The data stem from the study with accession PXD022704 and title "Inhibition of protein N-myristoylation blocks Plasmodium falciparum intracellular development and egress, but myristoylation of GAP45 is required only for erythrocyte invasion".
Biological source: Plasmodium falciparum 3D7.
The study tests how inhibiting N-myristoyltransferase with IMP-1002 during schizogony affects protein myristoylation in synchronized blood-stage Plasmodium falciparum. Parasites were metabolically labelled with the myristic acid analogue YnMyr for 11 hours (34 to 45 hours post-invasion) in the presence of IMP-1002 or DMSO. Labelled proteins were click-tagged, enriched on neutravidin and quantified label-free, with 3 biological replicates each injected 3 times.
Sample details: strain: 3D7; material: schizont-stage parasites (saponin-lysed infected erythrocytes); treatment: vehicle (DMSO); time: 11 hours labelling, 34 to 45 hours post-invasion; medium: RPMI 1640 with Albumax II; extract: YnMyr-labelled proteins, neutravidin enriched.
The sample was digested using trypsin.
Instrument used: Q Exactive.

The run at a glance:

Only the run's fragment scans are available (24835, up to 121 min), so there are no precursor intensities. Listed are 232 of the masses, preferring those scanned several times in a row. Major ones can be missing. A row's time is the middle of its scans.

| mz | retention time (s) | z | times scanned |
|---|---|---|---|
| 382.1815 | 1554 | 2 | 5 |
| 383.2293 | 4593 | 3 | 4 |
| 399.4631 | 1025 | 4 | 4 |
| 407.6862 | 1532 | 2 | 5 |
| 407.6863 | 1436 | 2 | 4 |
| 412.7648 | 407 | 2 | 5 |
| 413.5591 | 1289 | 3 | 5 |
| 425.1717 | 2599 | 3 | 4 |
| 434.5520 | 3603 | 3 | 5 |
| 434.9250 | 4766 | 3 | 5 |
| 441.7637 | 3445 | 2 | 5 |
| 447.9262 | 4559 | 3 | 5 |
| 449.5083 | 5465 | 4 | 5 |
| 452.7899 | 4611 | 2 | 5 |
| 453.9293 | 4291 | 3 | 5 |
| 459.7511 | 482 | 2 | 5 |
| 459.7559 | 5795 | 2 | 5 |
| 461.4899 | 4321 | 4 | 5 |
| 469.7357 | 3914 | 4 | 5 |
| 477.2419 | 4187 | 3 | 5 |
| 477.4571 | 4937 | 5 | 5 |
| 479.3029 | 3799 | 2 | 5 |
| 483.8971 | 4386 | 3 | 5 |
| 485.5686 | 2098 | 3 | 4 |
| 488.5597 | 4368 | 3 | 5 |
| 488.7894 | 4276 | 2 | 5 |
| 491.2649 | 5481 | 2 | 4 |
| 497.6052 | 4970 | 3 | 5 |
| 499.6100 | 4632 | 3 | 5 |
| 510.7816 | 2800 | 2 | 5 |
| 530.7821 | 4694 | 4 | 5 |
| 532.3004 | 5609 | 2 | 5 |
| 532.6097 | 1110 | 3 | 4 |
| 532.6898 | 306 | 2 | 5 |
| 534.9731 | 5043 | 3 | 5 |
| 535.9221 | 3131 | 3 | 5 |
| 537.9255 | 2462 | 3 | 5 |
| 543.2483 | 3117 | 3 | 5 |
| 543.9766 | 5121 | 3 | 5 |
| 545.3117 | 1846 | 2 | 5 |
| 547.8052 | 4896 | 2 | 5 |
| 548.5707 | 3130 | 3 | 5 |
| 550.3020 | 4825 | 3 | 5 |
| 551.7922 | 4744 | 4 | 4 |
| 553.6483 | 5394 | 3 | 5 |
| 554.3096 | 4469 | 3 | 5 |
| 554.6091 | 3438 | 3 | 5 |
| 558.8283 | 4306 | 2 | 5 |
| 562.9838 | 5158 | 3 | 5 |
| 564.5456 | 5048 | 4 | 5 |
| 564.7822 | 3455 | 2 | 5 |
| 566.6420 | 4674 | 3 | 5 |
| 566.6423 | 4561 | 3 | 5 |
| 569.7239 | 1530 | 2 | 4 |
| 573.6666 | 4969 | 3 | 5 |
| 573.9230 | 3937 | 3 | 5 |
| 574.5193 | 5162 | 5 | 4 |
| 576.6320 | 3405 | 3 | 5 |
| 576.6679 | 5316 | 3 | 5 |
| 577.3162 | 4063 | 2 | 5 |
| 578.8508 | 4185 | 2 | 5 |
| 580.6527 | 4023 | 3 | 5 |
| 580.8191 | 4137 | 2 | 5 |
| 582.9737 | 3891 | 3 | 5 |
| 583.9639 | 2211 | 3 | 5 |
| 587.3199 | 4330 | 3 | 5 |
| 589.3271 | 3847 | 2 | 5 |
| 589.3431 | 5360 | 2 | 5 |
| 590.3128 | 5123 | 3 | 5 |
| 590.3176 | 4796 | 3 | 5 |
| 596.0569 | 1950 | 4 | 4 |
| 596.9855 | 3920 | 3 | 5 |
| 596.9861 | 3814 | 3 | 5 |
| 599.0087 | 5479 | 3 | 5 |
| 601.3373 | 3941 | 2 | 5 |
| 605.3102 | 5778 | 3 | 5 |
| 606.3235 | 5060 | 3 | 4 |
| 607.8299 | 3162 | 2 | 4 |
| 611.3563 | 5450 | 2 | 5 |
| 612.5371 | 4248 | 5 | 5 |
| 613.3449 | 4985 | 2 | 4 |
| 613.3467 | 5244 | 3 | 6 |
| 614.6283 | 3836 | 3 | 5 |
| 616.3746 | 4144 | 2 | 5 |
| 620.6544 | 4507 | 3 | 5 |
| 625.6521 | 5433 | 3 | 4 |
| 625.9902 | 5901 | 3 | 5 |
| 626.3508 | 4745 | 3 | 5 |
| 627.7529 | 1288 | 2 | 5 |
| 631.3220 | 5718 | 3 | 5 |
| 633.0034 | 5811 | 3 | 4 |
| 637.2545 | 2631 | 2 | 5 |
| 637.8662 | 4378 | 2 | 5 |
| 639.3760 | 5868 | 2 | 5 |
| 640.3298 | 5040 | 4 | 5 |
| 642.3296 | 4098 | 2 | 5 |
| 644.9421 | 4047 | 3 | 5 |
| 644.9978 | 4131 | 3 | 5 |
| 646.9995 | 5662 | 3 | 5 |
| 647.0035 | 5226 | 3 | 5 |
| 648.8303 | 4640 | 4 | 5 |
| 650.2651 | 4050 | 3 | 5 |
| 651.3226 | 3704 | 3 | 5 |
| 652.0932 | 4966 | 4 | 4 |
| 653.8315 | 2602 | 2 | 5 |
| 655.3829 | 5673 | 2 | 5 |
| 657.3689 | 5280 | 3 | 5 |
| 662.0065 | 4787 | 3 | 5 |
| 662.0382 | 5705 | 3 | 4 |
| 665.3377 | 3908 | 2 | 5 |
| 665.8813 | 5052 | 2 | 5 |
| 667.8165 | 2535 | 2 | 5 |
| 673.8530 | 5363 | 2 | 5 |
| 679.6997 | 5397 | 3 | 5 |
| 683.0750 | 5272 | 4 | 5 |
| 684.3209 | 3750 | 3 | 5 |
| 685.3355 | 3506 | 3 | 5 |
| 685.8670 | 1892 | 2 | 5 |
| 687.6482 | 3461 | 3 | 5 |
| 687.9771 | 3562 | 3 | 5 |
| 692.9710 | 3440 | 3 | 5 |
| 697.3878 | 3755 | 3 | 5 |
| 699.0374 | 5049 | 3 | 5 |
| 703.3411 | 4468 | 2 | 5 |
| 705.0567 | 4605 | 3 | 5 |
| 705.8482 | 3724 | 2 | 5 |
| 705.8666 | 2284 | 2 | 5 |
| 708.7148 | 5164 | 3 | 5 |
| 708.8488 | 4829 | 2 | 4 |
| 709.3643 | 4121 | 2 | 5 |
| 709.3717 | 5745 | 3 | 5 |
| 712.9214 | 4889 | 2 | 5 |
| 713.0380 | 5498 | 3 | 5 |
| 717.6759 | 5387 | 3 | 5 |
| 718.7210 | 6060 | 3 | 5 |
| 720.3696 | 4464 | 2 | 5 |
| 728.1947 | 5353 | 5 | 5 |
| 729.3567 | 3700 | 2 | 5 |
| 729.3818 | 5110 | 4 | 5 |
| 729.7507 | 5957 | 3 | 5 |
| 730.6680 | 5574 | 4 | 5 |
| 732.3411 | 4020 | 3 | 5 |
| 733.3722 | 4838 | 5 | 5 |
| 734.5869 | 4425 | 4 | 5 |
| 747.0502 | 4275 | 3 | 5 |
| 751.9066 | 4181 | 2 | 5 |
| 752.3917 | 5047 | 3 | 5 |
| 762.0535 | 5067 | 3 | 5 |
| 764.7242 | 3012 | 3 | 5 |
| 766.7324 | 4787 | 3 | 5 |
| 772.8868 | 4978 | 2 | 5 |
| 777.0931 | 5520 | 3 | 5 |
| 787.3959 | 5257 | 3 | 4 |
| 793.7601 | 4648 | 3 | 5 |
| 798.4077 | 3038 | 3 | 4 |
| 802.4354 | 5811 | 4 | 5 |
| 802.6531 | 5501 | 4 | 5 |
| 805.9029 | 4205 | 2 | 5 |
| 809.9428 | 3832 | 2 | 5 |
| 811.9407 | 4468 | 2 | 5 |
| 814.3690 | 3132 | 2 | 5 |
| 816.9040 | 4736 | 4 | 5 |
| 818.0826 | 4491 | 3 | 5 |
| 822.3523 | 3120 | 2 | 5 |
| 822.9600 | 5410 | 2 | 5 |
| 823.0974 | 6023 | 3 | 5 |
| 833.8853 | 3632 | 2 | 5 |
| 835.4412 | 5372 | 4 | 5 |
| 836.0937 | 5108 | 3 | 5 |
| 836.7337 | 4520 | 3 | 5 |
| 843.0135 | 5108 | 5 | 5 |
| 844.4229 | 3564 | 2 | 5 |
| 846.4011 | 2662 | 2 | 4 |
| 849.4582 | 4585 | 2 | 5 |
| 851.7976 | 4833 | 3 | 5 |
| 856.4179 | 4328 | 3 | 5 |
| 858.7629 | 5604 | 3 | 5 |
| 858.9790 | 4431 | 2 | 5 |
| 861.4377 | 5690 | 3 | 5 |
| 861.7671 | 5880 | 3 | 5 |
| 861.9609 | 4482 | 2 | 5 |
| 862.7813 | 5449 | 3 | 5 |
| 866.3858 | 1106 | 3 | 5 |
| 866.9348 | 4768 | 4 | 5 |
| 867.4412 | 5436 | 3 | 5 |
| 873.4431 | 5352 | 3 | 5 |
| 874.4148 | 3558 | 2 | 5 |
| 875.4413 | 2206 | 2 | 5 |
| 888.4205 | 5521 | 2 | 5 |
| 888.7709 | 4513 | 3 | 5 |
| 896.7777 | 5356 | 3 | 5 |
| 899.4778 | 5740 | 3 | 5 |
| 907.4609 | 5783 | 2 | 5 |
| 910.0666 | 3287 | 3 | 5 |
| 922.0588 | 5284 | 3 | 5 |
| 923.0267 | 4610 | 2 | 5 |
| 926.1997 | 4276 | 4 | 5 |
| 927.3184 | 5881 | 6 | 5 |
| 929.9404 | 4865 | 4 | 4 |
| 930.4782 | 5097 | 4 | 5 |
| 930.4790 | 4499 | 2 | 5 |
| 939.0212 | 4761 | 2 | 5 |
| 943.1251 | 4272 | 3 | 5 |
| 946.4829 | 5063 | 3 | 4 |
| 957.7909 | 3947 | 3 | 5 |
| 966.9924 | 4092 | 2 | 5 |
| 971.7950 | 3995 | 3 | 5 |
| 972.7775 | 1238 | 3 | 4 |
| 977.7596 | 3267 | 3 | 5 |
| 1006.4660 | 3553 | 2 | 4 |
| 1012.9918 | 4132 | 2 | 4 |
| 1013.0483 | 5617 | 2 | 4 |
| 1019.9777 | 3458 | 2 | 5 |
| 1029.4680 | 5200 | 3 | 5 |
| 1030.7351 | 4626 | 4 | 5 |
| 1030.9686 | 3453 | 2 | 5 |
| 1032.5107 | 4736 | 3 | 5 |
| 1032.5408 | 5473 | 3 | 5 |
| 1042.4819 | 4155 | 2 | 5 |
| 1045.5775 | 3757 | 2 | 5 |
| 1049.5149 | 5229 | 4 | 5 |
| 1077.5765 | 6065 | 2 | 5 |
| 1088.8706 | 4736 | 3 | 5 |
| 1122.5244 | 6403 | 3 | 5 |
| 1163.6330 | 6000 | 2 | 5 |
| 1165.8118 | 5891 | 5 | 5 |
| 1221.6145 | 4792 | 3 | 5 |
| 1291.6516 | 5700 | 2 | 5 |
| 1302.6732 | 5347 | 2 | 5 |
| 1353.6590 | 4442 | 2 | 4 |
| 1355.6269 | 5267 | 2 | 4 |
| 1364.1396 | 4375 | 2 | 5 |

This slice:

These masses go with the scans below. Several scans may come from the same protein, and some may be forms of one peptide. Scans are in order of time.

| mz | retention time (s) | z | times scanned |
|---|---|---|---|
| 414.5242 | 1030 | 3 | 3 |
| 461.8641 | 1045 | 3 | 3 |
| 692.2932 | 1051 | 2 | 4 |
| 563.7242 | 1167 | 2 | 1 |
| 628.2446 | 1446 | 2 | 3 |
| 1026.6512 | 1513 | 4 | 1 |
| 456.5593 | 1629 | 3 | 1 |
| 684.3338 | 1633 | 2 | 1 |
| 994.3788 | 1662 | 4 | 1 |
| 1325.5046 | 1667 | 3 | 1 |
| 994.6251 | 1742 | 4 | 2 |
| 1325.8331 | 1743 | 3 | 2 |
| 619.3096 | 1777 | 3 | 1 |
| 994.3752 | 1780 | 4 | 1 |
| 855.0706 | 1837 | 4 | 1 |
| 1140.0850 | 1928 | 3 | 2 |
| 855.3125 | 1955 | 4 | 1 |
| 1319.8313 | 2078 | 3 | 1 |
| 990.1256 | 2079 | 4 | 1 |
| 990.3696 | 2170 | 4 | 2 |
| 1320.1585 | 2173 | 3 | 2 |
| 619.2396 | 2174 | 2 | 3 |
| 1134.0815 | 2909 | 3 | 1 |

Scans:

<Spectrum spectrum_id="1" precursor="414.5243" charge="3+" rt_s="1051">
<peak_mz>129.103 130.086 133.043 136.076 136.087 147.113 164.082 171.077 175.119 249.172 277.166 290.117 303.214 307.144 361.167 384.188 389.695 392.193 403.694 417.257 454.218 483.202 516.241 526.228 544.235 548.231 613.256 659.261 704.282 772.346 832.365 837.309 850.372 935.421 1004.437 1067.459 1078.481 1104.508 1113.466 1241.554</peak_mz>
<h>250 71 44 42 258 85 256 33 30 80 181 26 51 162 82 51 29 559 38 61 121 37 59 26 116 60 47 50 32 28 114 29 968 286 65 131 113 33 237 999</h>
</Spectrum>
Annotated peaks:
147.11	y1 +K
307.14	y2 +C(cam)
361.17	y5^2 +REE
850.37	y6 +E
483.20	y7^2 +D
1078.48	y8 +L
164.08	b1 +(+26)-H
277.17	b2 +L
392.19	b3 +D
403.69	b6^2 +ERE
935.42	b7 +E
548.23	b8^2 +C(cam)
129.10	y1-18
130.09	y1-17
290.12	y2-17
832.37	y6-18
136.09	a1
249.17	a2
1241.55	p
544.24	internal EREE
133.04	immonium C(cam)
Putative IDs:
1. (+26)-HLDEREEC(cam)K - highly likely

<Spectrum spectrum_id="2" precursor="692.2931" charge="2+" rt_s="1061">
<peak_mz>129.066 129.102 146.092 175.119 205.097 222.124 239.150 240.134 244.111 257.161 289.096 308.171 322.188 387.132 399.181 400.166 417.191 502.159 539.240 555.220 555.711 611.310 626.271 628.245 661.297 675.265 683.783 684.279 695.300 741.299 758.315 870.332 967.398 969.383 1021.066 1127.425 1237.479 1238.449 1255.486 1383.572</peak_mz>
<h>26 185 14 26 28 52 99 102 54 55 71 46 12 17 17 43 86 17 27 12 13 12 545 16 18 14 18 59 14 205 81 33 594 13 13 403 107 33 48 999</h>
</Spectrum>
Annotated peaks:
175.12	y1 +R
322.19	y2 +F
539.24	y4 +GC(cam)
626.27	y5 +S
741.30	y6 +N(deam)
967.40	y8 +PE
1127.43	y9 +C(cam)
1255.49	y10 +Q
628.25	y10^2
257.16	b2 +KQ
417.19	b3 +C(cam)
758.32	b6 +PEN(deam)
1237.48	y10-18
1238.45	y10-17
239.15	b2-18
240.13	b2-17
399.18	b3-18
400.17	b3-17
683.78	p-17^2
1383.57	p
289.10	internal QC(cam)
387.13	internal C(cam)PE
502.16	internal C(cam)PEN(deam)
Putative IDs:
1. KQC(cam)PEN(deam)SGC(cam)FR - almost certain

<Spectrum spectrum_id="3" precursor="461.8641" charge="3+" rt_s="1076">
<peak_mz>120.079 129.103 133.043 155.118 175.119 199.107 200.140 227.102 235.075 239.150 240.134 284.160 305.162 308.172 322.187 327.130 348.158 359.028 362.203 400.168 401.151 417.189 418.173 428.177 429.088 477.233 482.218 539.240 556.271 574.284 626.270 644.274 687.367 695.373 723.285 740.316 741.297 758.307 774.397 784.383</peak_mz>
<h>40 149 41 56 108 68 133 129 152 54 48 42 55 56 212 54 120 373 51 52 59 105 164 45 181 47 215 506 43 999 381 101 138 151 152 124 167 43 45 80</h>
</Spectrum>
Same neutral mass as scan 2, at another charge and at about the same time. A modification may sit on another residue here, which would move the fragments between the two sites. Shared peaks include scan 2's b6, y1, y2, y4 and y5.
Annotated peaks:
175.12	y1 +R
322.19	y2 +F
482.22	y3 +C(cam)
539.24	y4 +G
626.27	y5 +S
740.32	y6 +N
418.17	b3 +KQ(deam)C(cam)
644.27	b5 +PE
758.31	b6 +N
305.16	y2-17
723.29	y6-17
240.13	b2-18
400.17	b3-18
401.15	b3-17
741.30	b6-17
199.11	internal PE-28
227.10	internal PE
428.18	internal PENS
120.08	immonium F
133.04	immonium C(cam)
Putative IDs:
1. KQ(deam)C(cam)PENSGC(cam)FR - more likely than not
2. KQC(cam)PEN(deam)SGC(cam)FR - less likely

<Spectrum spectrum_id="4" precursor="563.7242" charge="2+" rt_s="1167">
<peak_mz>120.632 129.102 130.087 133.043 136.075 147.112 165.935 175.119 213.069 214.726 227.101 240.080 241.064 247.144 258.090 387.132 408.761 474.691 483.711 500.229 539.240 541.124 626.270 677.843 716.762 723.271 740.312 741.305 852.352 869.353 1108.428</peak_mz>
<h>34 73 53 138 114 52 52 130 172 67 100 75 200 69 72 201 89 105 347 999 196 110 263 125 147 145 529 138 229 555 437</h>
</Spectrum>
Relative to scan 2, the neutral mass is about 257.14 Da lighter. Shared peaks include scan 2's y1, y4 and y5.
Annotated peaks:
175.12	y1 +R
539.24	y4 +GC(cam)F
626.27	y5 +S
740.31	y6 +N
869.35	y7 +E
483.71	y8^2 +P
258.09	b2 +C(cam)P
387.13	b3 +E
240.08	b2-18
133.04	a1
227.10	internal PE
Putative IDs:
1. C(cam)PENSGC(cam)FR - almost certain

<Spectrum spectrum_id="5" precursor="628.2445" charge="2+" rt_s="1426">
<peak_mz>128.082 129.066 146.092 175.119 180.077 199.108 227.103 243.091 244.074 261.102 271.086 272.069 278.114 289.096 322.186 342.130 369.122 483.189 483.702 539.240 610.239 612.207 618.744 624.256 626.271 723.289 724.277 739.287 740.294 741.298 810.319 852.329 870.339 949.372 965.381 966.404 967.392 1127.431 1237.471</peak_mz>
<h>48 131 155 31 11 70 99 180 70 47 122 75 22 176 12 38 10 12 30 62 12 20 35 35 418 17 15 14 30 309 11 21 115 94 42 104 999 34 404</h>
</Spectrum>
Compared with scan 2, this peptide measures about 128.10 Da lighter. Recurring here: scan 2's y1, y2, y4, y5, y6, y8 and y9. Shifted by that mass: scan 2's b3 to 289.10 (b2 here).
Annotated peaks:
175.12	y1 +R
322.19	y2 +F
539.24	y4 +GC(cam)
626.27	y5 +S
741.30	y6 +N(deam)
870.34	y7 +E
967.39	y8 +P
1127.43	y9 +C(cam)
289.10	b2 +QC(cam)
723.29	y6-18
724.28	y6-17
852.33	y7-18
271.09	b2-18
272.07	b2-17
369.12	b3-17
612.21	b5-18
261.10	a2
199.11	internal PE-28
227.10	internal PE
342.13	internal PEN(deam)
Putative IDs:
1. QC(cam)PEN(deam)SGC(cam)FR - almost certain

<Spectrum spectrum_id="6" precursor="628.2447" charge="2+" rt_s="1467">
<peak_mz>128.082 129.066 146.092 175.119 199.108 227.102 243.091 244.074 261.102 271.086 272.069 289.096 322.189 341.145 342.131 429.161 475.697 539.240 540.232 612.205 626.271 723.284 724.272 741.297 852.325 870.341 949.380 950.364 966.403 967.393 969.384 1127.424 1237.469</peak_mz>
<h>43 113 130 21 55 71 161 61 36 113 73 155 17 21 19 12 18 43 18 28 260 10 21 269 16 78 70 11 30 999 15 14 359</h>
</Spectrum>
The same precursor as scan 5. The peaks in common include that scan's y1, y2, y4, y5, y6, y7, y8 and y9.
Annotated peaks:
175.12	y1 +R
322.19	y2 +F
539.24	y4 +GC(cam)
626.27	y5 +S
741.30	y6 +N(deam)
870.34	y7 +E
967.39	y8 +P
1127.42	y9 +C(cam)
289.10	b2 +QC(cam)
723.28	y6-18
724.27	y6-17
852.33	y7-18
949.38	y8-18
950.36	y8-17
271.09	b2-18
272.07	b2-17
612.21	b5-18
261.10	a2
199.11	internal PE-28
227.10	internal PE
342.13	internal PEN(deam)
429.16	internal PEN(deam)S
Putative IDs:
1. QC(cam)PEN(deam)SGC(cam)FR - almost certain

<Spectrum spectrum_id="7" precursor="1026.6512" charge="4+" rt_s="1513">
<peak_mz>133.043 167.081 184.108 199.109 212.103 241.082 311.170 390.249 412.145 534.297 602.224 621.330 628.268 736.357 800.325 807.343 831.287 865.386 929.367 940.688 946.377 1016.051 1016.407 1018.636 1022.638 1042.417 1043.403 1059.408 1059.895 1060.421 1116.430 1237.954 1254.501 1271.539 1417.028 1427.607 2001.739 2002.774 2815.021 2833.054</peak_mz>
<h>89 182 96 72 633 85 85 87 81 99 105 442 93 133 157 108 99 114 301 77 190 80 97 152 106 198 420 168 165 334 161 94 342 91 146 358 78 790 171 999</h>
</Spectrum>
Annotated peaks:
390.25	y3 +SRK
534.30	y5 +GS
621.33	y6 +S
311.17	y6^2
736.36	y7 +D
865.39	y8 +E
628.27	y11^2 +C(cam)TE
1427.61	y13 +AT
807.34	y15^2 +AD
2002.77	y19
946.38	b8
1060.42	b9 +N
2815.02	y26-17
241.08	b2-17
412.15	b4-18
800.33	b7-17
929.37	b8-17
1042.42	b9-18
1043.40	b9-17
1254.50	b11-18
184.11	internal NP-28
199.11	internal PT
212.10	internal NP
602.22	internal PTC(cam)NE
133.04	immonium C(cam)
Putative IDs:
1. QEGDKC(cam)VENPDPTC(cam)NENNGGC(cam)DADATC(cam)TEEDSGSSRK - highly likely

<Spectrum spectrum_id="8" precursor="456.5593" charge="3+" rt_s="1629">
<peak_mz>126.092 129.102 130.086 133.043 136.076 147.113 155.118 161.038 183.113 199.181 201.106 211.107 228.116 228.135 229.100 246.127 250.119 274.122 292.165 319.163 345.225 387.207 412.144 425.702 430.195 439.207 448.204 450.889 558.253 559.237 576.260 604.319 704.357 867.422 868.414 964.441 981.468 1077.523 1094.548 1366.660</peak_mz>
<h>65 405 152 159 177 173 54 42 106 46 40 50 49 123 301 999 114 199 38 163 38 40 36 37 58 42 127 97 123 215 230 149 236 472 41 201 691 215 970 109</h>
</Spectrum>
Annotated peaks:
147.11	y1 +K
319.16	y3 +GD
448.20	y4 +E
576.26	y5 +Q
704.36	y6 +K
867.42	y7 +Y
981.47	y8 +N
1094.55	y9 +L
604.32	y10^2 +L
274.12	b2 +C(cam)L
387.21	b3 +L
129.10	y1-18
130.09	y1-17
430.20	y4-18
558.25	y5-18
559.24	y5-17
425.70	y7-17^2
964.44	y8-17
1077.52	y9-17
133.04	a1
246.13	a2
450.89	p-17^3
228.14	internal LN
292.17	internal YK
136.08	immonium Y
Putative IDs:
1. C(cam)LLNYKQEGDK - almost certain

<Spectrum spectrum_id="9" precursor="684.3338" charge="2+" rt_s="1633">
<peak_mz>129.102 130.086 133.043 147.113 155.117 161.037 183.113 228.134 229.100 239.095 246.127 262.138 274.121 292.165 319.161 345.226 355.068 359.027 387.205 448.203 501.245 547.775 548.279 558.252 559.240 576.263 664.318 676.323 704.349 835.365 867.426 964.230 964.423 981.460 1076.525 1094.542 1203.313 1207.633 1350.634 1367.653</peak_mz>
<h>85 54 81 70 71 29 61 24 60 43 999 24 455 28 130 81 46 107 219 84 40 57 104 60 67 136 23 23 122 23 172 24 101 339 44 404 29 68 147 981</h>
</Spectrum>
Same neutral mass as scan 8, at another charge and at about the same time. Shared peaks include scan 8's y1, y3, y4, y5, y6, y7, y8 and y9.
Annotated peaks:
147.11	y1 +K
262.14	y2 +D
319.16	y3 +G
448.20	y4 +E
576.26	y5 +Q
704.35	y6 +K
867.43	y7 +Y
981.46	y8 +N
1094.54	y9 +L
547.78	y9^2
1207.63	y10 +L
274.12	b2 +C(cam)L
387.21	b3 +L
501.25	b4 +N
664.32	b5 +Y
129.10	y1-18
130.09	y1-17
558.25	y5-18
559.24	y5-17
964.42	y8-17
1076.53	y9-18
133.04	a1
246.13	a2
1367.65	p
228.13	internal LN
292.17	internal YK
Putative IDs:
1. C(cam)LLNYKQEGDK - almost certain

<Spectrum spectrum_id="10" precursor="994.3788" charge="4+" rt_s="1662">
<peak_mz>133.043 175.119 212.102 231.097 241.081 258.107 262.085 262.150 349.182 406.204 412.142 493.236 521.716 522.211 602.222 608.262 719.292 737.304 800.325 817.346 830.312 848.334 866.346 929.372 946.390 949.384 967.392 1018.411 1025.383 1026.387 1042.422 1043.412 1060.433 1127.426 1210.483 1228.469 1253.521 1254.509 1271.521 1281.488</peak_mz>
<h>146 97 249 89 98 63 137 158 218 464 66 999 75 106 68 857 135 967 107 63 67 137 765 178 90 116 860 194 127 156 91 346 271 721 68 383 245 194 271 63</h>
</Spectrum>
Annotated peaks:
175.12	y1 +R
262.15	y2 +S
349.18	y3 +S
406.20	y4 +G
493.24	y5 +S
608.26	y6 +D
737.30	y7 +E
866.35	y8 +E
967.39	y9 +T
1127.43	y10 +C(cam)
1228.47	y11 +T
258.11	b2 +QE
817.35	b7
946.39	b8 +E
1060.43	b9 +N
1271.52	b11 +PN
719.29	y7-18
848.33	y8-18
949.38	y9-18
1281.49	y12-18
241.08	b2-17
412.14	b4-18
800.33	b7-17
929.37	b8-17
1042.42	b9-18
1043.41	b9-17
521.72	b9-18^2
522.21	b9-17^2
1253.52	b11-18
1254.51	b11-17
212.10	internal NP
231.10	internal TE
262.09	internal TC(cam)
602.22	internal PTC(cam)NE
133.04	immonium C(cam)
Putative IDs:
1. QEGDKC(cam)VENPNPTC(cam)NENNGGC(cam)DADATC(cam)TEEDSGSSR - highly likely

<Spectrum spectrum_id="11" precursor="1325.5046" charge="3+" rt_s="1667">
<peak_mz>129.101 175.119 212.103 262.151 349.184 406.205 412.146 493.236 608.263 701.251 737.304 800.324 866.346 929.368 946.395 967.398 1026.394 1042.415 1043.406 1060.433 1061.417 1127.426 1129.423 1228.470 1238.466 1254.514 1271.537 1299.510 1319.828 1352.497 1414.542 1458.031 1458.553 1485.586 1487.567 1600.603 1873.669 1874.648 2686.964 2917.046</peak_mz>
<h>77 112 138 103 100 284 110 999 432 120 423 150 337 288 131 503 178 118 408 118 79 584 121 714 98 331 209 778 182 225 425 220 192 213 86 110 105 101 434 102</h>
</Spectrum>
Same neutral mass as scan 10, in a different charge state and at about the same time. Recurring here: that scan's y4, y5, y6, y7, y8, y9, y10 and y11.
Annotated peaks:
175.12	y1 +R
262.15	y2 +S
349.18	y3 +S
406.21	y4 +G
493.24	y5 +S
608.26	y6 +D
737.30	y7 +E
866.35	y8 +E
967.40	y9 +T
1127.43	y10 +C(cam)
1228.47	y11 +T
1299.51	y12 +A
1414.54	y13 +D
1485.59	y14 +A
1600.60	y15 +D
1874.65	y18 +GGC(cam)
1352.50	y25^2
1458.03	y27^2 +PN
946.40	b8
1060.43	b9 +N
1271.54	b11 +PN
2686.96	y25-17
412.15	b4-18
701.25	b6-17
800.32	b7-17
929.37	b8-17
1042.42	b9-18
1043.41	b9-17
1254.51	b11-17
1319.83	p-17^3
212.10	internal NP
Putative IDs:
1. QEGDKC(cam)VENPNPTC(cam)NENNGGC(cam)DADATC(cam)TEEDSGSSR - almost certain

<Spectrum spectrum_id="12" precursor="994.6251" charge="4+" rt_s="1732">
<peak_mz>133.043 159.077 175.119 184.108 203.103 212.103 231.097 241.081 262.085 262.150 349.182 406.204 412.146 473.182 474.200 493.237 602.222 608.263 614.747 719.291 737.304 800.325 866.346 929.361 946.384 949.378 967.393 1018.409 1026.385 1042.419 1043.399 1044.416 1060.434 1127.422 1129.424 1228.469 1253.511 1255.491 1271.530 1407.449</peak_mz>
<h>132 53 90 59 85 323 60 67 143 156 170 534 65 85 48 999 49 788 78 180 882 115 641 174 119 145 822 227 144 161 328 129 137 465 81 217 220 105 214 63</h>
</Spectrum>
Against scan 7, the neutral mass is about 128.10 Da lighter. The peaks in common include scan 7's b8 and b9. Moved by the same mass: that scan's y3 to 262.15 (y2 here), y6 to 493.24 (y5 here), y7 to 608.26 (y6 here).
Annotated peaks:
175.12	y1 +R
262.15	y2 +S
349.18	y3 +S
406.20	y4 +G
493.24	y5 +S
608.26	y6 +D
737.30	y7 +E
866.35	y8 +E
967.39	y9 +T
1127.42	y10 +C(cam)
1228.47	y11 +T
614.75	y11^2
946.38	b8
1060.43	b9 +N
719.29	y7-18
949.38	y9-18
241.08	b2-17
412.15	b4-18
800.33	b7-17
929.36	b8-17
1042.42	b9-18
1043.40	b9-17
1255.49	b11-17
184.11	internal NP-28
203.10	internal TE-28
212.10	internal NP
231.10	internal TE
262.09	internal TC(cam)
473.18	internal PTC(cam)N
602.22	internal PTC(cam)NE
133.04	immonium C(cam)
Putative IDs:
1. QEGDKC(cam)VENPDPTC(cam)NENNGGC(cam)DADATC(cam)TEEDSGSSR - highly likely

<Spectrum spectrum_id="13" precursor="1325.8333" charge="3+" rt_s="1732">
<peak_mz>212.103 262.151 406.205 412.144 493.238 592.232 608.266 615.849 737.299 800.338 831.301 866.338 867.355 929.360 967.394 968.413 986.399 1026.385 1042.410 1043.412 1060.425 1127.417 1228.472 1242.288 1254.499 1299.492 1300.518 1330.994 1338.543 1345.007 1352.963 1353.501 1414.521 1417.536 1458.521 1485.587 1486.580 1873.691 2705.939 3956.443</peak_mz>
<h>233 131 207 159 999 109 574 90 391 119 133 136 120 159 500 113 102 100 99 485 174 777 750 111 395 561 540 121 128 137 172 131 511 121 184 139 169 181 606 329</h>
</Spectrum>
The same neutral mass as scan 12, at another charge and at about the same time. Shared peaks include that scan's y4, y5, y6, y7, y8, y9, y10 and y11.
Annotated peaks:
262.15	y2 +SR
406.21	y4 +GS
493.24	y5 +S
608.27	y6 +D
737.30	y7 +E
866.34	y8 +E
967.39	y9 +T
1127.42	y10 +C(cam)
1228.47	y11 +T
1299.49	y12 +A
1414.52	y13 +D
1485.59	y14 +A
1458.52	y27^2
1060.43	b9
1873.69	b16
412.14	b4-18
800.34	b7-17
929.36	b8-17
1042.41	b9-18
1043.41	b9-17
1254.50	b11-18
212.10	internal NP
1486.58	y14 13C
Putative IDs:
1. QEGDKC(cam)VENPDPTC(cam)NENNGGC(cam)DADATC(cam)TEEDSGSSR - highly likely

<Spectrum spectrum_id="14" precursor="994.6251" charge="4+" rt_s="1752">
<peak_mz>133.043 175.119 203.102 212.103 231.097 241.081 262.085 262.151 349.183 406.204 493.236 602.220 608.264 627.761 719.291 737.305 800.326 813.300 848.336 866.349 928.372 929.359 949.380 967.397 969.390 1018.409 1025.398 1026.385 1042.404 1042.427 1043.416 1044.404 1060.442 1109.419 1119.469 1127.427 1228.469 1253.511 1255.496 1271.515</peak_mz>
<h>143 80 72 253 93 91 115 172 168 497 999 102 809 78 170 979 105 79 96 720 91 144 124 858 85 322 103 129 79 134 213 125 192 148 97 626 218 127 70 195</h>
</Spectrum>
The same precursor as scan 12 and at about the same time. Shared peaks include that scan's y4, y5, y6, y7, y8, y9, y10 and y11.
Annotated peaks:
175.12	y1 +R
262.15	y2 +S
349.18	y3 +S
406.20	y4 +G
493.24	y5 +S
608.26	y6 +D
737.31	y7 +E
866.35	y8 +E
967.40	y9 +T
1127.43	y10 +C(cam)
1228.47	y11 +T
1060.44	b9
719.29	y7-18
848.34	y8-18
949.38	y9-18
1109.42	y10-18
241.08	b2-17
800.33	b7-17
929.36	b8-17
1042.43	b9-18
1043.42	b9-17
1255.50	b11-17
627.76	b11-18^2
1042.40	b18-18^2
203.10	internal TE-28
212.10	internal NP
231.10	internal TE
262.09	internal TC(cam)
602.22	internal PTC(cam)NE
133.04	immonium C(cam)
Putative IDs:
1. QEGDKC(cam)VENPDPTC(cam)NENNGGC(cam)DADATC(cam)TEEDSGSSR - highly likely

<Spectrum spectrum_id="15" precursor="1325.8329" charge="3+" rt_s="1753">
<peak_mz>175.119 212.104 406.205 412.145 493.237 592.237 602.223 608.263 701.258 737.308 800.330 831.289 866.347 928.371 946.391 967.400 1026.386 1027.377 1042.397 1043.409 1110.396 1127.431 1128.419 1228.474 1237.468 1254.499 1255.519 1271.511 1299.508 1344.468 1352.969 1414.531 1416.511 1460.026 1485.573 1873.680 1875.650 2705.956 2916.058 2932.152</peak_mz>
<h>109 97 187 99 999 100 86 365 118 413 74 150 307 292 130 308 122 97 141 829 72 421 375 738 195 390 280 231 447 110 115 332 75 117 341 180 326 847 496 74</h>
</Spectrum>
The same precursor as scan 13 and at about the same time. Shared peaks include that scan's y7, y8, y9, y10, y11, y12, y13 and y14.
Annotated peaks:
175.12	y1 +R
406.21	y4 +GSS
493.24	y5 +S
608.26	y6 +D
737.31	y7 +E
866.35	y8 +E
967.40	y9 +T
1127.43	y10 +C(cam)
1228.47	y11 +T
1299.51	y12 +A
1414.53	y13 +D
1485.57	y14 +A
2916.06	y27
946.39	b8
1110.40	y10-17
412.15	b4-18
701.26	b6-17
800.33	b7-17
928.37	b8-18
1043.41	b9-17
1254.50	b11-18
1042.40	b18-18^2
1416.51	b26-17^2
212.10	internal NP
602.22	internal PTC(cam)NE
Putative IDs:
1. QEGDKC(cam)VENPDPTC(cam)NENNGGC(cam)DADATC(cam)TEEDSGSSR - highly likely

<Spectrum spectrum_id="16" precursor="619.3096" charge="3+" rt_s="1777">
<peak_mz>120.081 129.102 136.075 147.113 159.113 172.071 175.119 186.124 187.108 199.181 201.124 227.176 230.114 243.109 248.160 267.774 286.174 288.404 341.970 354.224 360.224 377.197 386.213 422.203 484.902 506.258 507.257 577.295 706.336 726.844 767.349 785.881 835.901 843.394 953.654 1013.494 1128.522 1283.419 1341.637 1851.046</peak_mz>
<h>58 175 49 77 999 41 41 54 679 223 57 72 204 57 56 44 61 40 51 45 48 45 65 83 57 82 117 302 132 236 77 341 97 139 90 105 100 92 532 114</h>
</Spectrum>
Annotated peaks:
147.11	y1 +K
248.16	y2 +T
506.26	y5 +SGN
577.30	y6 +A
706.34	y7 +E
843.39	y8 +H
422.20	y8^2
1013.49	y10 +GL
507.26	y10^2
1128.52	y11 +D
1341.64	y13 +NV
785.88	y15^2 +TQ
187.11	b2 +SV
286.17	b3 +V
129.10	y1-18
726.84	y14-17^2
159.11	a2
172.07	internal GN
201.12	internal VT
230.11	internal TQ
243.11	internal QN
Putative IDs:
1. SVVTQNVDGLHEASGNTK - almost certain

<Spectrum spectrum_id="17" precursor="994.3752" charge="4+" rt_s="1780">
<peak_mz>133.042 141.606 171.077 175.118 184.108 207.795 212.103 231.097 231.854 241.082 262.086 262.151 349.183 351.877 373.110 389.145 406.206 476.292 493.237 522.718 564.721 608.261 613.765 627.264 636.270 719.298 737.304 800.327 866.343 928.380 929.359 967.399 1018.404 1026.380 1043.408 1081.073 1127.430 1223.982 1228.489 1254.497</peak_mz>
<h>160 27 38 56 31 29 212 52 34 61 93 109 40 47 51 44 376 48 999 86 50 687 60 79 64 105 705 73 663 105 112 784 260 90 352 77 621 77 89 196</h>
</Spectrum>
The same precursor as scan 10, but 2 min later. The peaks in common include scan 10's y4, y5, y6, y7, y8, y9, y10 and y11.
Annotated peaks:
175.12	y1 +R
262.15	y2 +S
349.18	y3 +S
406.21	y4 +G
493.24	y5 +S
608.26	y6 +D
737.30	y7 +E
866.34	y8 +E
967.40	y9 +T
1127.43	y10 +C(cam)
1228.49	y11 +T
636.27	b11^2
719.30	y7-18
241.08	b2-17
800.33	b7-17
928.38	b8-18
929.36	b8-17
1043.41	b9-17
1254.50	b11-17
627.26	b11-18^2
184.11	internal NP-28
212.10	internal NP
231.10	internal TE
262.09	internal TC(cam)
133.04	immonium C(cam)
Putative IDs:
1. QEGDKC(cam)VENPNPTC(cam)NENNGGC(cam)DADATC(cam)TEEDSGSSR - highly likely

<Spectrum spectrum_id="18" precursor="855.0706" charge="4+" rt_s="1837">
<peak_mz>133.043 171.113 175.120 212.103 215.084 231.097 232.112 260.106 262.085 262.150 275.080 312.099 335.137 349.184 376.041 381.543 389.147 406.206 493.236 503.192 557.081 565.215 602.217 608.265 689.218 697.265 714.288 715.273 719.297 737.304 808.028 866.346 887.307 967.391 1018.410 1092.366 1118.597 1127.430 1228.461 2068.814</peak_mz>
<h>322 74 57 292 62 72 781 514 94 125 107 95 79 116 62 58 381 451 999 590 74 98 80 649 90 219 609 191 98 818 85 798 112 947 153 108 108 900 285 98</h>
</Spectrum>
Against scan 17, the neutral mass is about 557.22 Da lighter. Recurring here: that scan's y3, y4, y5, y6, y7, y8, y9 and y10.
Annotated peaks:
175.12	y1 +R
262.15	y2 +S
349.18	y3 +S
406.21	y4 +G
493.24	y5 +S
608.27	y6 +D
737.30	y7 +E
866.35	y8 +E
967.39	y9 +T
1127.43	y10 +C(cam)
1228.46	y11 +T
260.11	b2 +C(cam)V
389.15	b3 +E
503.19	b4 +N
714.29	b6 +PN
719.30	y7-18
697.27	b6-17
133.04	a1
232.11	a2
212.10	internal NP
231.10	internal TE
262.09	internal TC(cam)
275.08	internal C(cam)N
Putative IDs:
1. C(cam)VENPNPTC(cam)NENNGGC(cam)DADATC(cam)TEEDSGSSR - almost certain

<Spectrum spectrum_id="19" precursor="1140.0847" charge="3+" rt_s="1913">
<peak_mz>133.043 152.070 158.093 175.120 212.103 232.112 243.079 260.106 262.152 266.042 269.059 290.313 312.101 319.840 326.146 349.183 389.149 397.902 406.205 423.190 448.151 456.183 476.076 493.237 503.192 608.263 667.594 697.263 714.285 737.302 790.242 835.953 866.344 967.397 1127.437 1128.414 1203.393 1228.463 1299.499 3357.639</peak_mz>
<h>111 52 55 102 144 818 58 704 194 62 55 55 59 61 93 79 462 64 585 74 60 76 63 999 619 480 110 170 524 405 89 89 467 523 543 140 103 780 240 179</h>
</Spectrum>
Relative to scan 12, the neutral mass is about 557.24 Da lighter. Recurring here: that scan's y3, y4, y5, y6, y7, y8, y9 and y10. Moved by the same mass: that scan's b8 to 389.15 (b3 here), b9 to 503.19 (b4 here).
Annotated peaks:
175.12	y1 +R
262.15	y2 +S
349.18	y3 +S
406.21	y4 +G
493.24	y5 +S
608.26	y6 +D
737.30	y7 +E
866.34	y8 +E
967.40	y9 +T
1127.44	y10 +C(cam)
260.11	b2 +C(cam)V
389.15	b3 +E
503.19	b4 +N
158.09	y1-17
697.26	b6-18
133.04	a1
232.11	a2
212.10	internal NP
448.15	internal DATC(cam)
Putative IDs:
1. C(cam)VENPDPTC(cam)NENNGGC(cam)DADATC(cam)TEEDSGSSR - almost certain

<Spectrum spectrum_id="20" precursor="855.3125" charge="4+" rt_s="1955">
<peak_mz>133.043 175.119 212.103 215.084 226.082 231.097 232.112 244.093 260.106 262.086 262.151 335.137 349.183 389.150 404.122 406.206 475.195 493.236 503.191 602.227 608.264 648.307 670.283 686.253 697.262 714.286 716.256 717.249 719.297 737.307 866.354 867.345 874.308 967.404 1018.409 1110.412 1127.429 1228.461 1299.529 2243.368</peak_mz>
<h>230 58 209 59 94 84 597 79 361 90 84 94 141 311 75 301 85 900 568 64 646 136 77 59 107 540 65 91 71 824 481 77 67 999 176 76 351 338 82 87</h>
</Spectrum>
The same neutral mass as scan 19, at another charge. Shared peaks include scan 19's y3, y4, y5, y6, y7, y8, y9 and y10.
Annotated peaks:
175.12	y1 +R
262.15	y2 +S
349.18	y3 +S
406.21	y4 +G
493.24	y5 +S
608.26	y6 +D
737.31	y7 +E
866.35	y8 +E
967.40	y9 +T
1127.43	y10 +C(cam)
260.11	b2 +C(cam)V
389.15	b3 +E
503.19	b4 +N
719.30	y7-18
475.20	y9-18^2
697.26	b6-18
133.04	a1
232.11	a2
212.10	internal NP
226.08	internal EN-18
231.10	internal TE
244.09	internal EN
262.09	internal TC(cam)
404.12	internal C(cam)NE
602.23	internal PTC(cam)NE
Putative IDs:
1. C(cam)VENPDPTC(cam)NENNGGC(cam)DADATC(cam)TEEDSGSSR - almost certain

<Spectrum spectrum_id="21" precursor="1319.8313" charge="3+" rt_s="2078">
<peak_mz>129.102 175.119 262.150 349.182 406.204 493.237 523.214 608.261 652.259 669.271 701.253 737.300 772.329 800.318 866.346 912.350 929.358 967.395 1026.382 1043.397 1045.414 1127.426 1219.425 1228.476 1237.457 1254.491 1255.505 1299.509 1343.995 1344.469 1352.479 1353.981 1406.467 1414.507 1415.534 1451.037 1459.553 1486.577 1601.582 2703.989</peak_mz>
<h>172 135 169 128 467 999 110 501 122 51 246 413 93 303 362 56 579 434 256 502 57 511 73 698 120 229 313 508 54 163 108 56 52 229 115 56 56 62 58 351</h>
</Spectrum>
Compared with scan 17, this peptide measures about 17.00 Da lighter. Recurring here: that scan's y4, y5, y6, y7, y8, y9, y10 and y11.
Annotated peaks:
175.12	y1 +R
262.15	y2 +S
349.18	y3 +S
406.20	y4 +G
493.24	y5 +S
608.26	y6 +D
737.30	y7 +E
866.35	y8 +E
967.40	y9 +T
1127.43	y10 +C(cam)
1228.48	y11 +T
1299.51	y12 +A
2703.99	y25
1352.48	y25^2
701.25	b6
800.32	b7 +V
929.36	b8 +E
1043.40	b9 +N
1254.49	b11 +PN
1344.00	y25-17^2
523.21	b5-18
912.35	b8-17
1026.38	b9-17
1237.46	b11-17
772.33	a7
Putative IDs:
1. (pyro)-QEGDKC(cam)VENPNPTC(cam)NENNGGC(cam)DADATC(cam)TEEDSGSSR - highly likely

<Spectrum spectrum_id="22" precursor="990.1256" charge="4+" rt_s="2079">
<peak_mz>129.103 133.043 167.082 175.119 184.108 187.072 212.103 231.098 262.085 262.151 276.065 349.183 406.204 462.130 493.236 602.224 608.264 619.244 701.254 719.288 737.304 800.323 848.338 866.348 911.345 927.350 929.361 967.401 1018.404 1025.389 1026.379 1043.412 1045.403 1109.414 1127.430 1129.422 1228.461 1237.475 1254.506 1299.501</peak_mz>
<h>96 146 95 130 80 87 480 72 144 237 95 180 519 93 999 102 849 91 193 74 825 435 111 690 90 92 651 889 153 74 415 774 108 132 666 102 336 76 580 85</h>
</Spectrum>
The same neutral mass as scan 21, in a different charge state and at about the same time. Recurring here: scan 21's y5, y6, y7, y8, y9, y10, y11 and y12.
Annotated peaks:
175.12	y1 +R
262.15	y2 +S
349.18	y3 +S
406.20	y4 +G
493.24	y5 +S
608.26	y6 +D
737.30	y7 +E
866.35	y8 +E
967.40	y9 +T
1127.43	y10 +C(cam)
1228.46	y11 +T
1299.50	y12 +A
701.25	b6
800.32	b7 +V
929.36	b8 +E
1043.41	b9 +N
1254.51	b11 +PN
719.29	y7-18
848.34	y8-18
1109.41	y10-18
911.35	b8-18
1025.39	b9-18
1026.38	b9-17
1237.48	b11-17
619.24	b11-17^2
184.11	internal NP-28
187.07	internal EG
212.10	internal NP
231.10	internal TE
262.09	internal TC(cam)
276.07	internal C(cam)D
462.13	internal C(cam)DAD
602.22	internal PTC(cam)NE
133.04	immonium C(cam)
Putative IDs:
1. (pyro)-QEGDKC(cam)VENPNPTC(cam)NENNGGC(cam)DADATC(cam)TEEDSGSSR - highly likely

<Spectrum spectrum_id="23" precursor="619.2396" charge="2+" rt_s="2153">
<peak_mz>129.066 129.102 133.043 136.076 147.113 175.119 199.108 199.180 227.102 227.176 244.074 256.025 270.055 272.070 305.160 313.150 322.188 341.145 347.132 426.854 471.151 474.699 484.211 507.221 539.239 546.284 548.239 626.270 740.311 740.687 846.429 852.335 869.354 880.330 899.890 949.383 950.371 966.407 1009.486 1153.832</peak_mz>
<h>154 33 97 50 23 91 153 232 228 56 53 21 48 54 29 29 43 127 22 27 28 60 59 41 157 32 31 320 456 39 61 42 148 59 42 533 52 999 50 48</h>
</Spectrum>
Compared with scan 5, this peptide measures about 18.01 Da lighter. Shared peaks include scan 5's y1, y2, y4 and y5.
Annotated peaks:
175.12	y1 +R
322.19	y2 +F
539.24	y4 +GC(cam)
626.27	y5 +S
740.31	y6 +N
869.35	y7 +E
966.41	y8 +P
272.07	b2 +(pyro)-QC(cam)
305.16	y2-17
852.34	y7-17
949.38	y8-17
474.70	y8-18^2
244.07	a2
199.11	internal PE-28
227.10	internal PE
341.15	internal PEN
133.04	immonium C(cam)
Putative IDs:
1. (pyro)-QC(cam)PENSGC(cam)FR - almost certain

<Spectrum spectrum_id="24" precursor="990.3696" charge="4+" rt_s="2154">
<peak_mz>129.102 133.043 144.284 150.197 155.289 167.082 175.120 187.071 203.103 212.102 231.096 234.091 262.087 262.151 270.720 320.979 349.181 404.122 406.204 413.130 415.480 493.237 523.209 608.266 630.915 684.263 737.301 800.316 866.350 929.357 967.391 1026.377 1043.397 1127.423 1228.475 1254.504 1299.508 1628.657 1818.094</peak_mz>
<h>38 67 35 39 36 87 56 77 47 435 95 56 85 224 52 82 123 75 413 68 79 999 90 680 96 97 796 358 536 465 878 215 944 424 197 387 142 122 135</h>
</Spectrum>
Against scan 12, the neutral mass is about 17.02 Da lighter. The peaks in common include that scan's y4, y5, y6, y7, y8, y9, y10 and y11. Moved by the same mass: scan 12's b8 to 929.36, b9 to 1043.40.
Annotated peaks:
175.12	y1 +R
262.15	y2 +S
349.18	y3 +S
406.20	y4 +G
493.24	y5 +S
608.27	y6 +D
737.30	y7 +E
866.35	y8 +E
967.39	y9 +T
1127.42	y10 +C(cam)
1228.48	y11 +T
1299.51	y12 +A
413.13	b4
800.32	b7 +KC(cam)V
929.36	b8 +E
1043.40	b9 +N
523.21	b5-18
1026.38	b9-17
187.07	internal EG
203.10	internal TE-28
212.10	internal NP
231.10	internal TE
234.09	internal TC(cam)-28
262.09	internal TC(cam)
404.12	internal C(cam)NE
133.04	immonium C(cam)
Putative IDs:
1. (pyro)-QEGDKC(cam)VENPDPTC(cam)NENNGGC(cam)DADATC(cam)TEEDSGSSR - highly likely

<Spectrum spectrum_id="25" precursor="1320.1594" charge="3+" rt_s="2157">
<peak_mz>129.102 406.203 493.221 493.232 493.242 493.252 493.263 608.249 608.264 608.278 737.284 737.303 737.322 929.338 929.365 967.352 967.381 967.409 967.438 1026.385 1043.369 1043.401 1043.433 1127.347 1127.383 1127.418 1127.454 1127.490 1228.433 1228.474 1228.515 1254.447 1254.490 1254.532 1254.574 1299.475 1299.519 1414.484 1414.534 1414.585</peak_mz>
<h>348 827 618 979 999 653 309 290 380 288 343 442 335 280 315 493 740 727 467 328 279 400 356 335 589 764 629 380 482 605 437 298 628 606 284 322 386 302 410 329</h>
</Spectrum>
Same neutral mass as scan 24, at another charge and at about the same time. Shared peaks include scan 24's y4, y5, y6, y7, y9, y10, y11 and y12.
Annotated peaks:
406.20	y4
493.23	y5 +S
608.26	y6 +D
737.30	y7 +E
967.41	y9 +TE
1127.42	y10 +C(cam)
1228.47	y11 +T
1299.52	y12 +A
1414.53	y13 +D
929.37	b8
1043.40	b9 +N
929.34	y18-17^2
1043.37	y20-17^2
1026.39	b9-17
1228.43	b22-18^2
Putative IDs:
1. (pyro)-QEGDKC(cam)VENPDPTC(cam)NENNGGC(cam)DADATC(cam)TEEDSGSSR - highly likely

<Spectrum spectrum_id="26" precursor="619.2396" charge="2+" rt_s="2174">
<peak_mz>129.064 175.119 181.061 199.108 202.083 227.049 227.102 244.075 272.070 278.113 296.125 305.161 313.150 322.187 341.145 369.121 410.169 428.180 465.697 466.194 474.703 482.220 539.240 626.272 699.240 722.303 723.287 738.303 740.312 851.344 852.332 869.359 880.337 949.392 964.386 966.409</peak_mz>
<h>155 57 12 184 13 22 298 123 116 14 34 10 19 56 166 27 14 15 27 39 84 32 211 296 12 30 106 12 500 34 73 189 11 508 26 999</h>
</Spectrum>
The same precursor as scan 23 and at about the same time. Shared peaks include that scan's b2, y1, y2, y4, y5, y6, y7 and y8.
Annotated peaks:
175.12	y1 +R
322.19	y2 +F
482.22	y3 +C(cam)
539.24	y4 +G
626.27	y5 +S
740.31	y6 +N
869.36	y7 +E
966.41	y8 +P
272.07	b2 +(pyro)-QC(cam)
369.12	b3 +P
699.24	b6 +ENS
305.16	y2-17
722.30	y6-18
723.29	y6-17
851.34	y7-18
852.33	y7-17
949.39	y8-17
474.70	y8-18^2
244.08	a2
199.11	internal PE-28
202.08	internal NS
227.10	internal PE
341.15	internal PEN
428.18	internal PENS
Putative IDs:
1. (pyro)-QC(cam)PENSGC(cam)FR - almost certain

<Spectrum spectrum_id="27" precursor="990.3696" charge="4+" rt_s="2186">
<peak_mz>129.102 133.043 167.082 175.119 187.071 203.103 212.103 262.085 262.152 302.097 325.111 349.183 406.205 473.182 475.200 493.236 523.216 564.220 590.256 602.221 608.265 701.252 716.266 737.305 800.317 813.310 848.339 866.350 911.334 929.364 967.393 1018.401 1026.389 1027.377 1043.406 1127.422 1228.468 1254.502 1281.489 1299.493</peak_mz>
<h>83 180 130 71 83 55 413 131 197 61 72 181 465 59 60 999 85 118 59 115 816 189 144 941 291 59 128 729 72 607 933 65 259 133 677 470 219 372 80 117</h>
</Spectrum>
The same precursor as scan 24. Shared peaks include that scan's y5, y6, y7, y8, y9, y10, y11 and y12.
Annotated peaks:
175.12	y1 +R
262.15	y2 +S
349.18	y3 +S
406.21	y4 +G
493.24	y5 +S
608.27	y6 +D
737.31	y7 +E
866.35	y8 +E
967.39	y9 +T
1127.42	y10 +C(cam)
564.22	y10^2
1228.47	y11 +T
1299.49	y12 +A
701.25	b6
800.32	b7 +V
929.36	b8 +E
1043.41	b9 +N
590.26	y6-18
848.34	y8-18
475.20	y9-18^2
1281.49	y12-18
523.22	b5-18
1026.39	b9-17
187.07	internal EG
212.10	internal NP
262.09	internal TC(cam)
302.10	internal EGD
473.18	internal PTC(cam)N
602.22	internal PTC(cam)NE
716.27	internal PTC(cam)NEN
133.04	immonium C(cam)
Putative IDs:
1. (pyro)-QEGDKC(cam)VENPDPTC(cam)NENNGGC(cam)DADATC(cam)TEEDSGSSR - highly likely

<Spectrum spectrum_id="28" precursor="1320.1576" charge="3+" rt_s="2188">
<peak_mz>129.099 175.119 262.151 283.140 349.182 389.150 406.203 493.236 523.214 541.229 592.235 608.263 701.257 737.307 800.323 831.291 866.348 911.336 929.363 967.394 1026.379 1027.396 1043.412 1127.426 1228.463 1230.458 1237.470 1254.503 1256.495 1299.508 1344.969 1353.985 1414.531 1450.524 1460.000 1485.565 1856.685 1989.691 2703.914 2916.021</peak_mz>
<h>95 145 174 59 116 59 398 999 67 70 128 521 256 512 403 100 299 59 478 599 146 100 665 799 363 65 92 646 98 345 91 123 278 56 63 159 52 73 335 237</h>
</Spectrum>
The same neutral mass as scan 24, at another charge. Shared peaks include that scan's y5, y6, y7, y8, y9, y10, y11 and y12.
Annotated peaks:
175.12	y1 +R
262.15	y2 +S
349.18	y3 +S
406.20	y4 +G
493.24	y5 +S
608.26	y6 +D
737.31	y7 +E
866.35	y8 +E
967.39	y9 +T
1127.43	y10 +C(cam)
1228.46	y11 +T
1299.51	y12 +A
1414.53	y13 +D
1485.57	y14 +A
2916.02	y27
541.23	b5
701.26	b6 +C(cam)
800.32	b7 +V
929.36	b8 +E
1043.41	b9 +N
1856.69	b16
523.21	b5-18
1026.38	b9-17
389.15	internal C(cam)VE
Putative IDs:
1. (pyro)-QEGDKC(cam)VENPDPTC(cam)NENNGGC(cam)DADATC(cam)TEEDSGSSR - almost certain

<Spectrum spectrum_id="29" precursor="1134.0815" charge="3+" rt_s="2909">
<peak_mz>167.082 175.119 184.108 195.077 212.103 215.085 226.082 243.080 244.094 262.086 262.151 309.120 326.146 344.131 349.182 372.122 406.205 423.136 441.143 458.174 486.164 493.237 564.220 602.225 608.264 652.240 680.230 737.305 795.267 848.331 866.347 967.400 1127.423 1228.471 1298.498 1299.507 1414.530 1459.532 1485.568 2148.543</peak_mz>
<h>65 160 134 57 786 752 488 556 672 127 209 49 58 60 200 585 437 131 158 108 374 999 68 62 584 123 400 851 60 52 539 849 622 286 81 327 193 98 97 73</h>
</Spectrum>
Against scan 18, the neutral mass is about 17.03 Da lighter. The peaks in common include that scan's y4, y5, y6, y7, y8, y9, y10 and y11. Shifted by that mass: that scan's b2 to 243.08, b3 to 372.12, b4 to 486.16.
Annotated peaks:
175.12	y1 +R
262.15	y2 +S
349.18	y3 +S
406.21	y4 +G
493.24	y5 +S
608.26	y6 +D
737.31	y7 +E
866.35	y8 +E
967.40	y9 +T
1127.42	y10 +C(cam)
564.22	y10^2
1228.47	y11 +T
1299.51	y12 +A
1414.53	y13 +D
1485.57	y14 +A
243.08	b2 +C(pyrocam)V
372.12	b3 +E
486.16	b4 +N
848.33	y8-18
680.23	b6-17
215.09	a2
344.13	a3
184.11	internal NP-28
212.10	internal NP
226.08	internal EN-18
244.09	internal EN
262.09	internal TC(cam)
326.15	internal NPN
602.23	internal PTC(cam)NE
Putative IDs:
1. C(pyrocam)VENPNPTC(cam)NENNGGC(cam)DADATC(cam)TEEDSGSSR - more likely than not

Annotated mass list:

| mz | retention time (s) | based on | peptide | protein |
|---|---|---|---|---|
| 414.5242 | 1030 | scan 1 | (+26)-HLDEREEC(cam)K | MSP1 |
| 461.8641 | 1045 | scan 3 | KQ(deam)C(cam)PENSGC(cam)FR (site uncertain) | MSP1 |
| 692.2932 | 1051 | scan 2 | KQC(cam)PEN(deam)SGC(cam)FR | MSP1 |
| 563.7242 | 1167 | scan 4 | C(cam)PENSGC(cam)FR | MSP1 |
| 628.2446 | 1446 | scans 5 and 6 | QC(cam)PEN(deam)SGC(cam)FR | MSP1 |
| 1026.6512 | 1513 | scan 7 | QEGDKC(cam)VENPDPTC(cam)NENNGGC(cam)DADATC(cam)TEEDSGSSRK | MSP1 (or a close relative) |
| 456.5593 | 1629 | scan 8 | C(cam)LLNYKQEGDK | MSP1 |
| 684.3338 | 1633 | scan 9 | C(cam)LLNYKQEGDK | MSP1 |
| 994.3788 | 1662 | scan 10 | QEGDKC(cam)VENPNPTC(cam)NENNGGC(cam)DADATC(cam)TEEDSGSSR | MSP1 |
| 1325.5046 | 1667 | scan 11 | QEGDKC(cam)VENPNPTC(cam)NENNGGC(cam)DADATC(cam)TEEDSGSSR | MSP1 |
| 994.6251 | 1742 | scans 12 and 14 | QEGDKC(cam)VENPDPTC(cam)NENNGGC(cam)DADATC(cam)TEEDSGSSR | MSP1 (or a close relative) |
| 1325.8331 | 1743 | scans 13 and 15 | QEGDKC(cam)VENPDPTC(cam)NENNGGC(cam)DADATC(cam)TEEDSGSSR | MSP1 (or a close relative) |
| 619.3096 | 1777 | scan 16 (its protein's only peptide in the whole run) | SVVTQNVDGLHEASGNTK | Sir2A (rests on one peptide) |
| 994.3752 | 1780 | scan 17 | QEGDKC(cam)VENPNPTC(cam)NENNGGC(cam)DADATC(cam)TEEDSGSSR | MSP1 |
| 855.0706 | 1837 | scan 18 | C(cam)VENPNPTC(cam)NENNGGC(cam)DADATC(cam)TEEDSGSSR | MSP1 |
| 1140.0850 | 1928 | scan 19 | C(cam)VENPDPTC(cam)NENNGGC(cam)DADATC(cam)TEEDSGSSR | MSP1 (or a close relative) |
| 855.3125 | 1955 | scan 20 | C(cam)VENPDPTC(cam)NENNGGC(cam)DADATC(cam)TEEDSGSSR | MSP1 (or a close relative) |
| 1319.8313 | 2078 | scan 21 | (pyro)-QEGDKC(cam)VENPNPTC(cam)NENNGGC(cam)DADATC(cam)TEEDSGSSR | MSP1 |
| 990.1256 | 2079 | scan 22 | (pyro)-QEGDKC(cam)VENPNPTC(cam)NENNGGC(cam)DADATC(cam)TEEDSGSSR | MSP1 |
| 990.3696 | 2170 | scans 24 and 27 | (pyro)-QEGDKC(cam)VENPDPTC(cam)NENNGGC(cam)DADATC(cam)TEEDSGSSR | MSP1 (or a close relative) |
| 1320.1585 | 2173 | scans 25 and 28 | (pyro)-QEGDKC(cam)VENPDPTC(cam)NENNGGC(cam)DADATC(cam)TEEDSGSSR | MSP1 (or a close relative) |
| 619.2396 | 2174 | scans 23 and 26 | (pyro)-QC(cam)PENSGC(cam)FR | MSP1 |
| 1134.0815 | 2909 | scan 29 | C(pyrocam)VENPNPTC(cam)NENNGGC(cam)DADATC(cam)TEEDSGSSR (uncertain) | MSP1, if the peptide is right |

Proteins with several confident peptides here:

- Scans 1, 2, 3, 4, 5, 6, 7, 8, 9, 10, 11, 12, 13, 14, 15, 17, 18, 19, 20, 21, 22, 23, 24, 25, 26, 27 and 28: 10 peptides of Merozoite surface protein 1 (MSP1, Q8I0U8). These scans cover residues 1616-1678 of its 1720 residues. 3 of the peptides could also come from a close relative. Scan 29 may belong here too.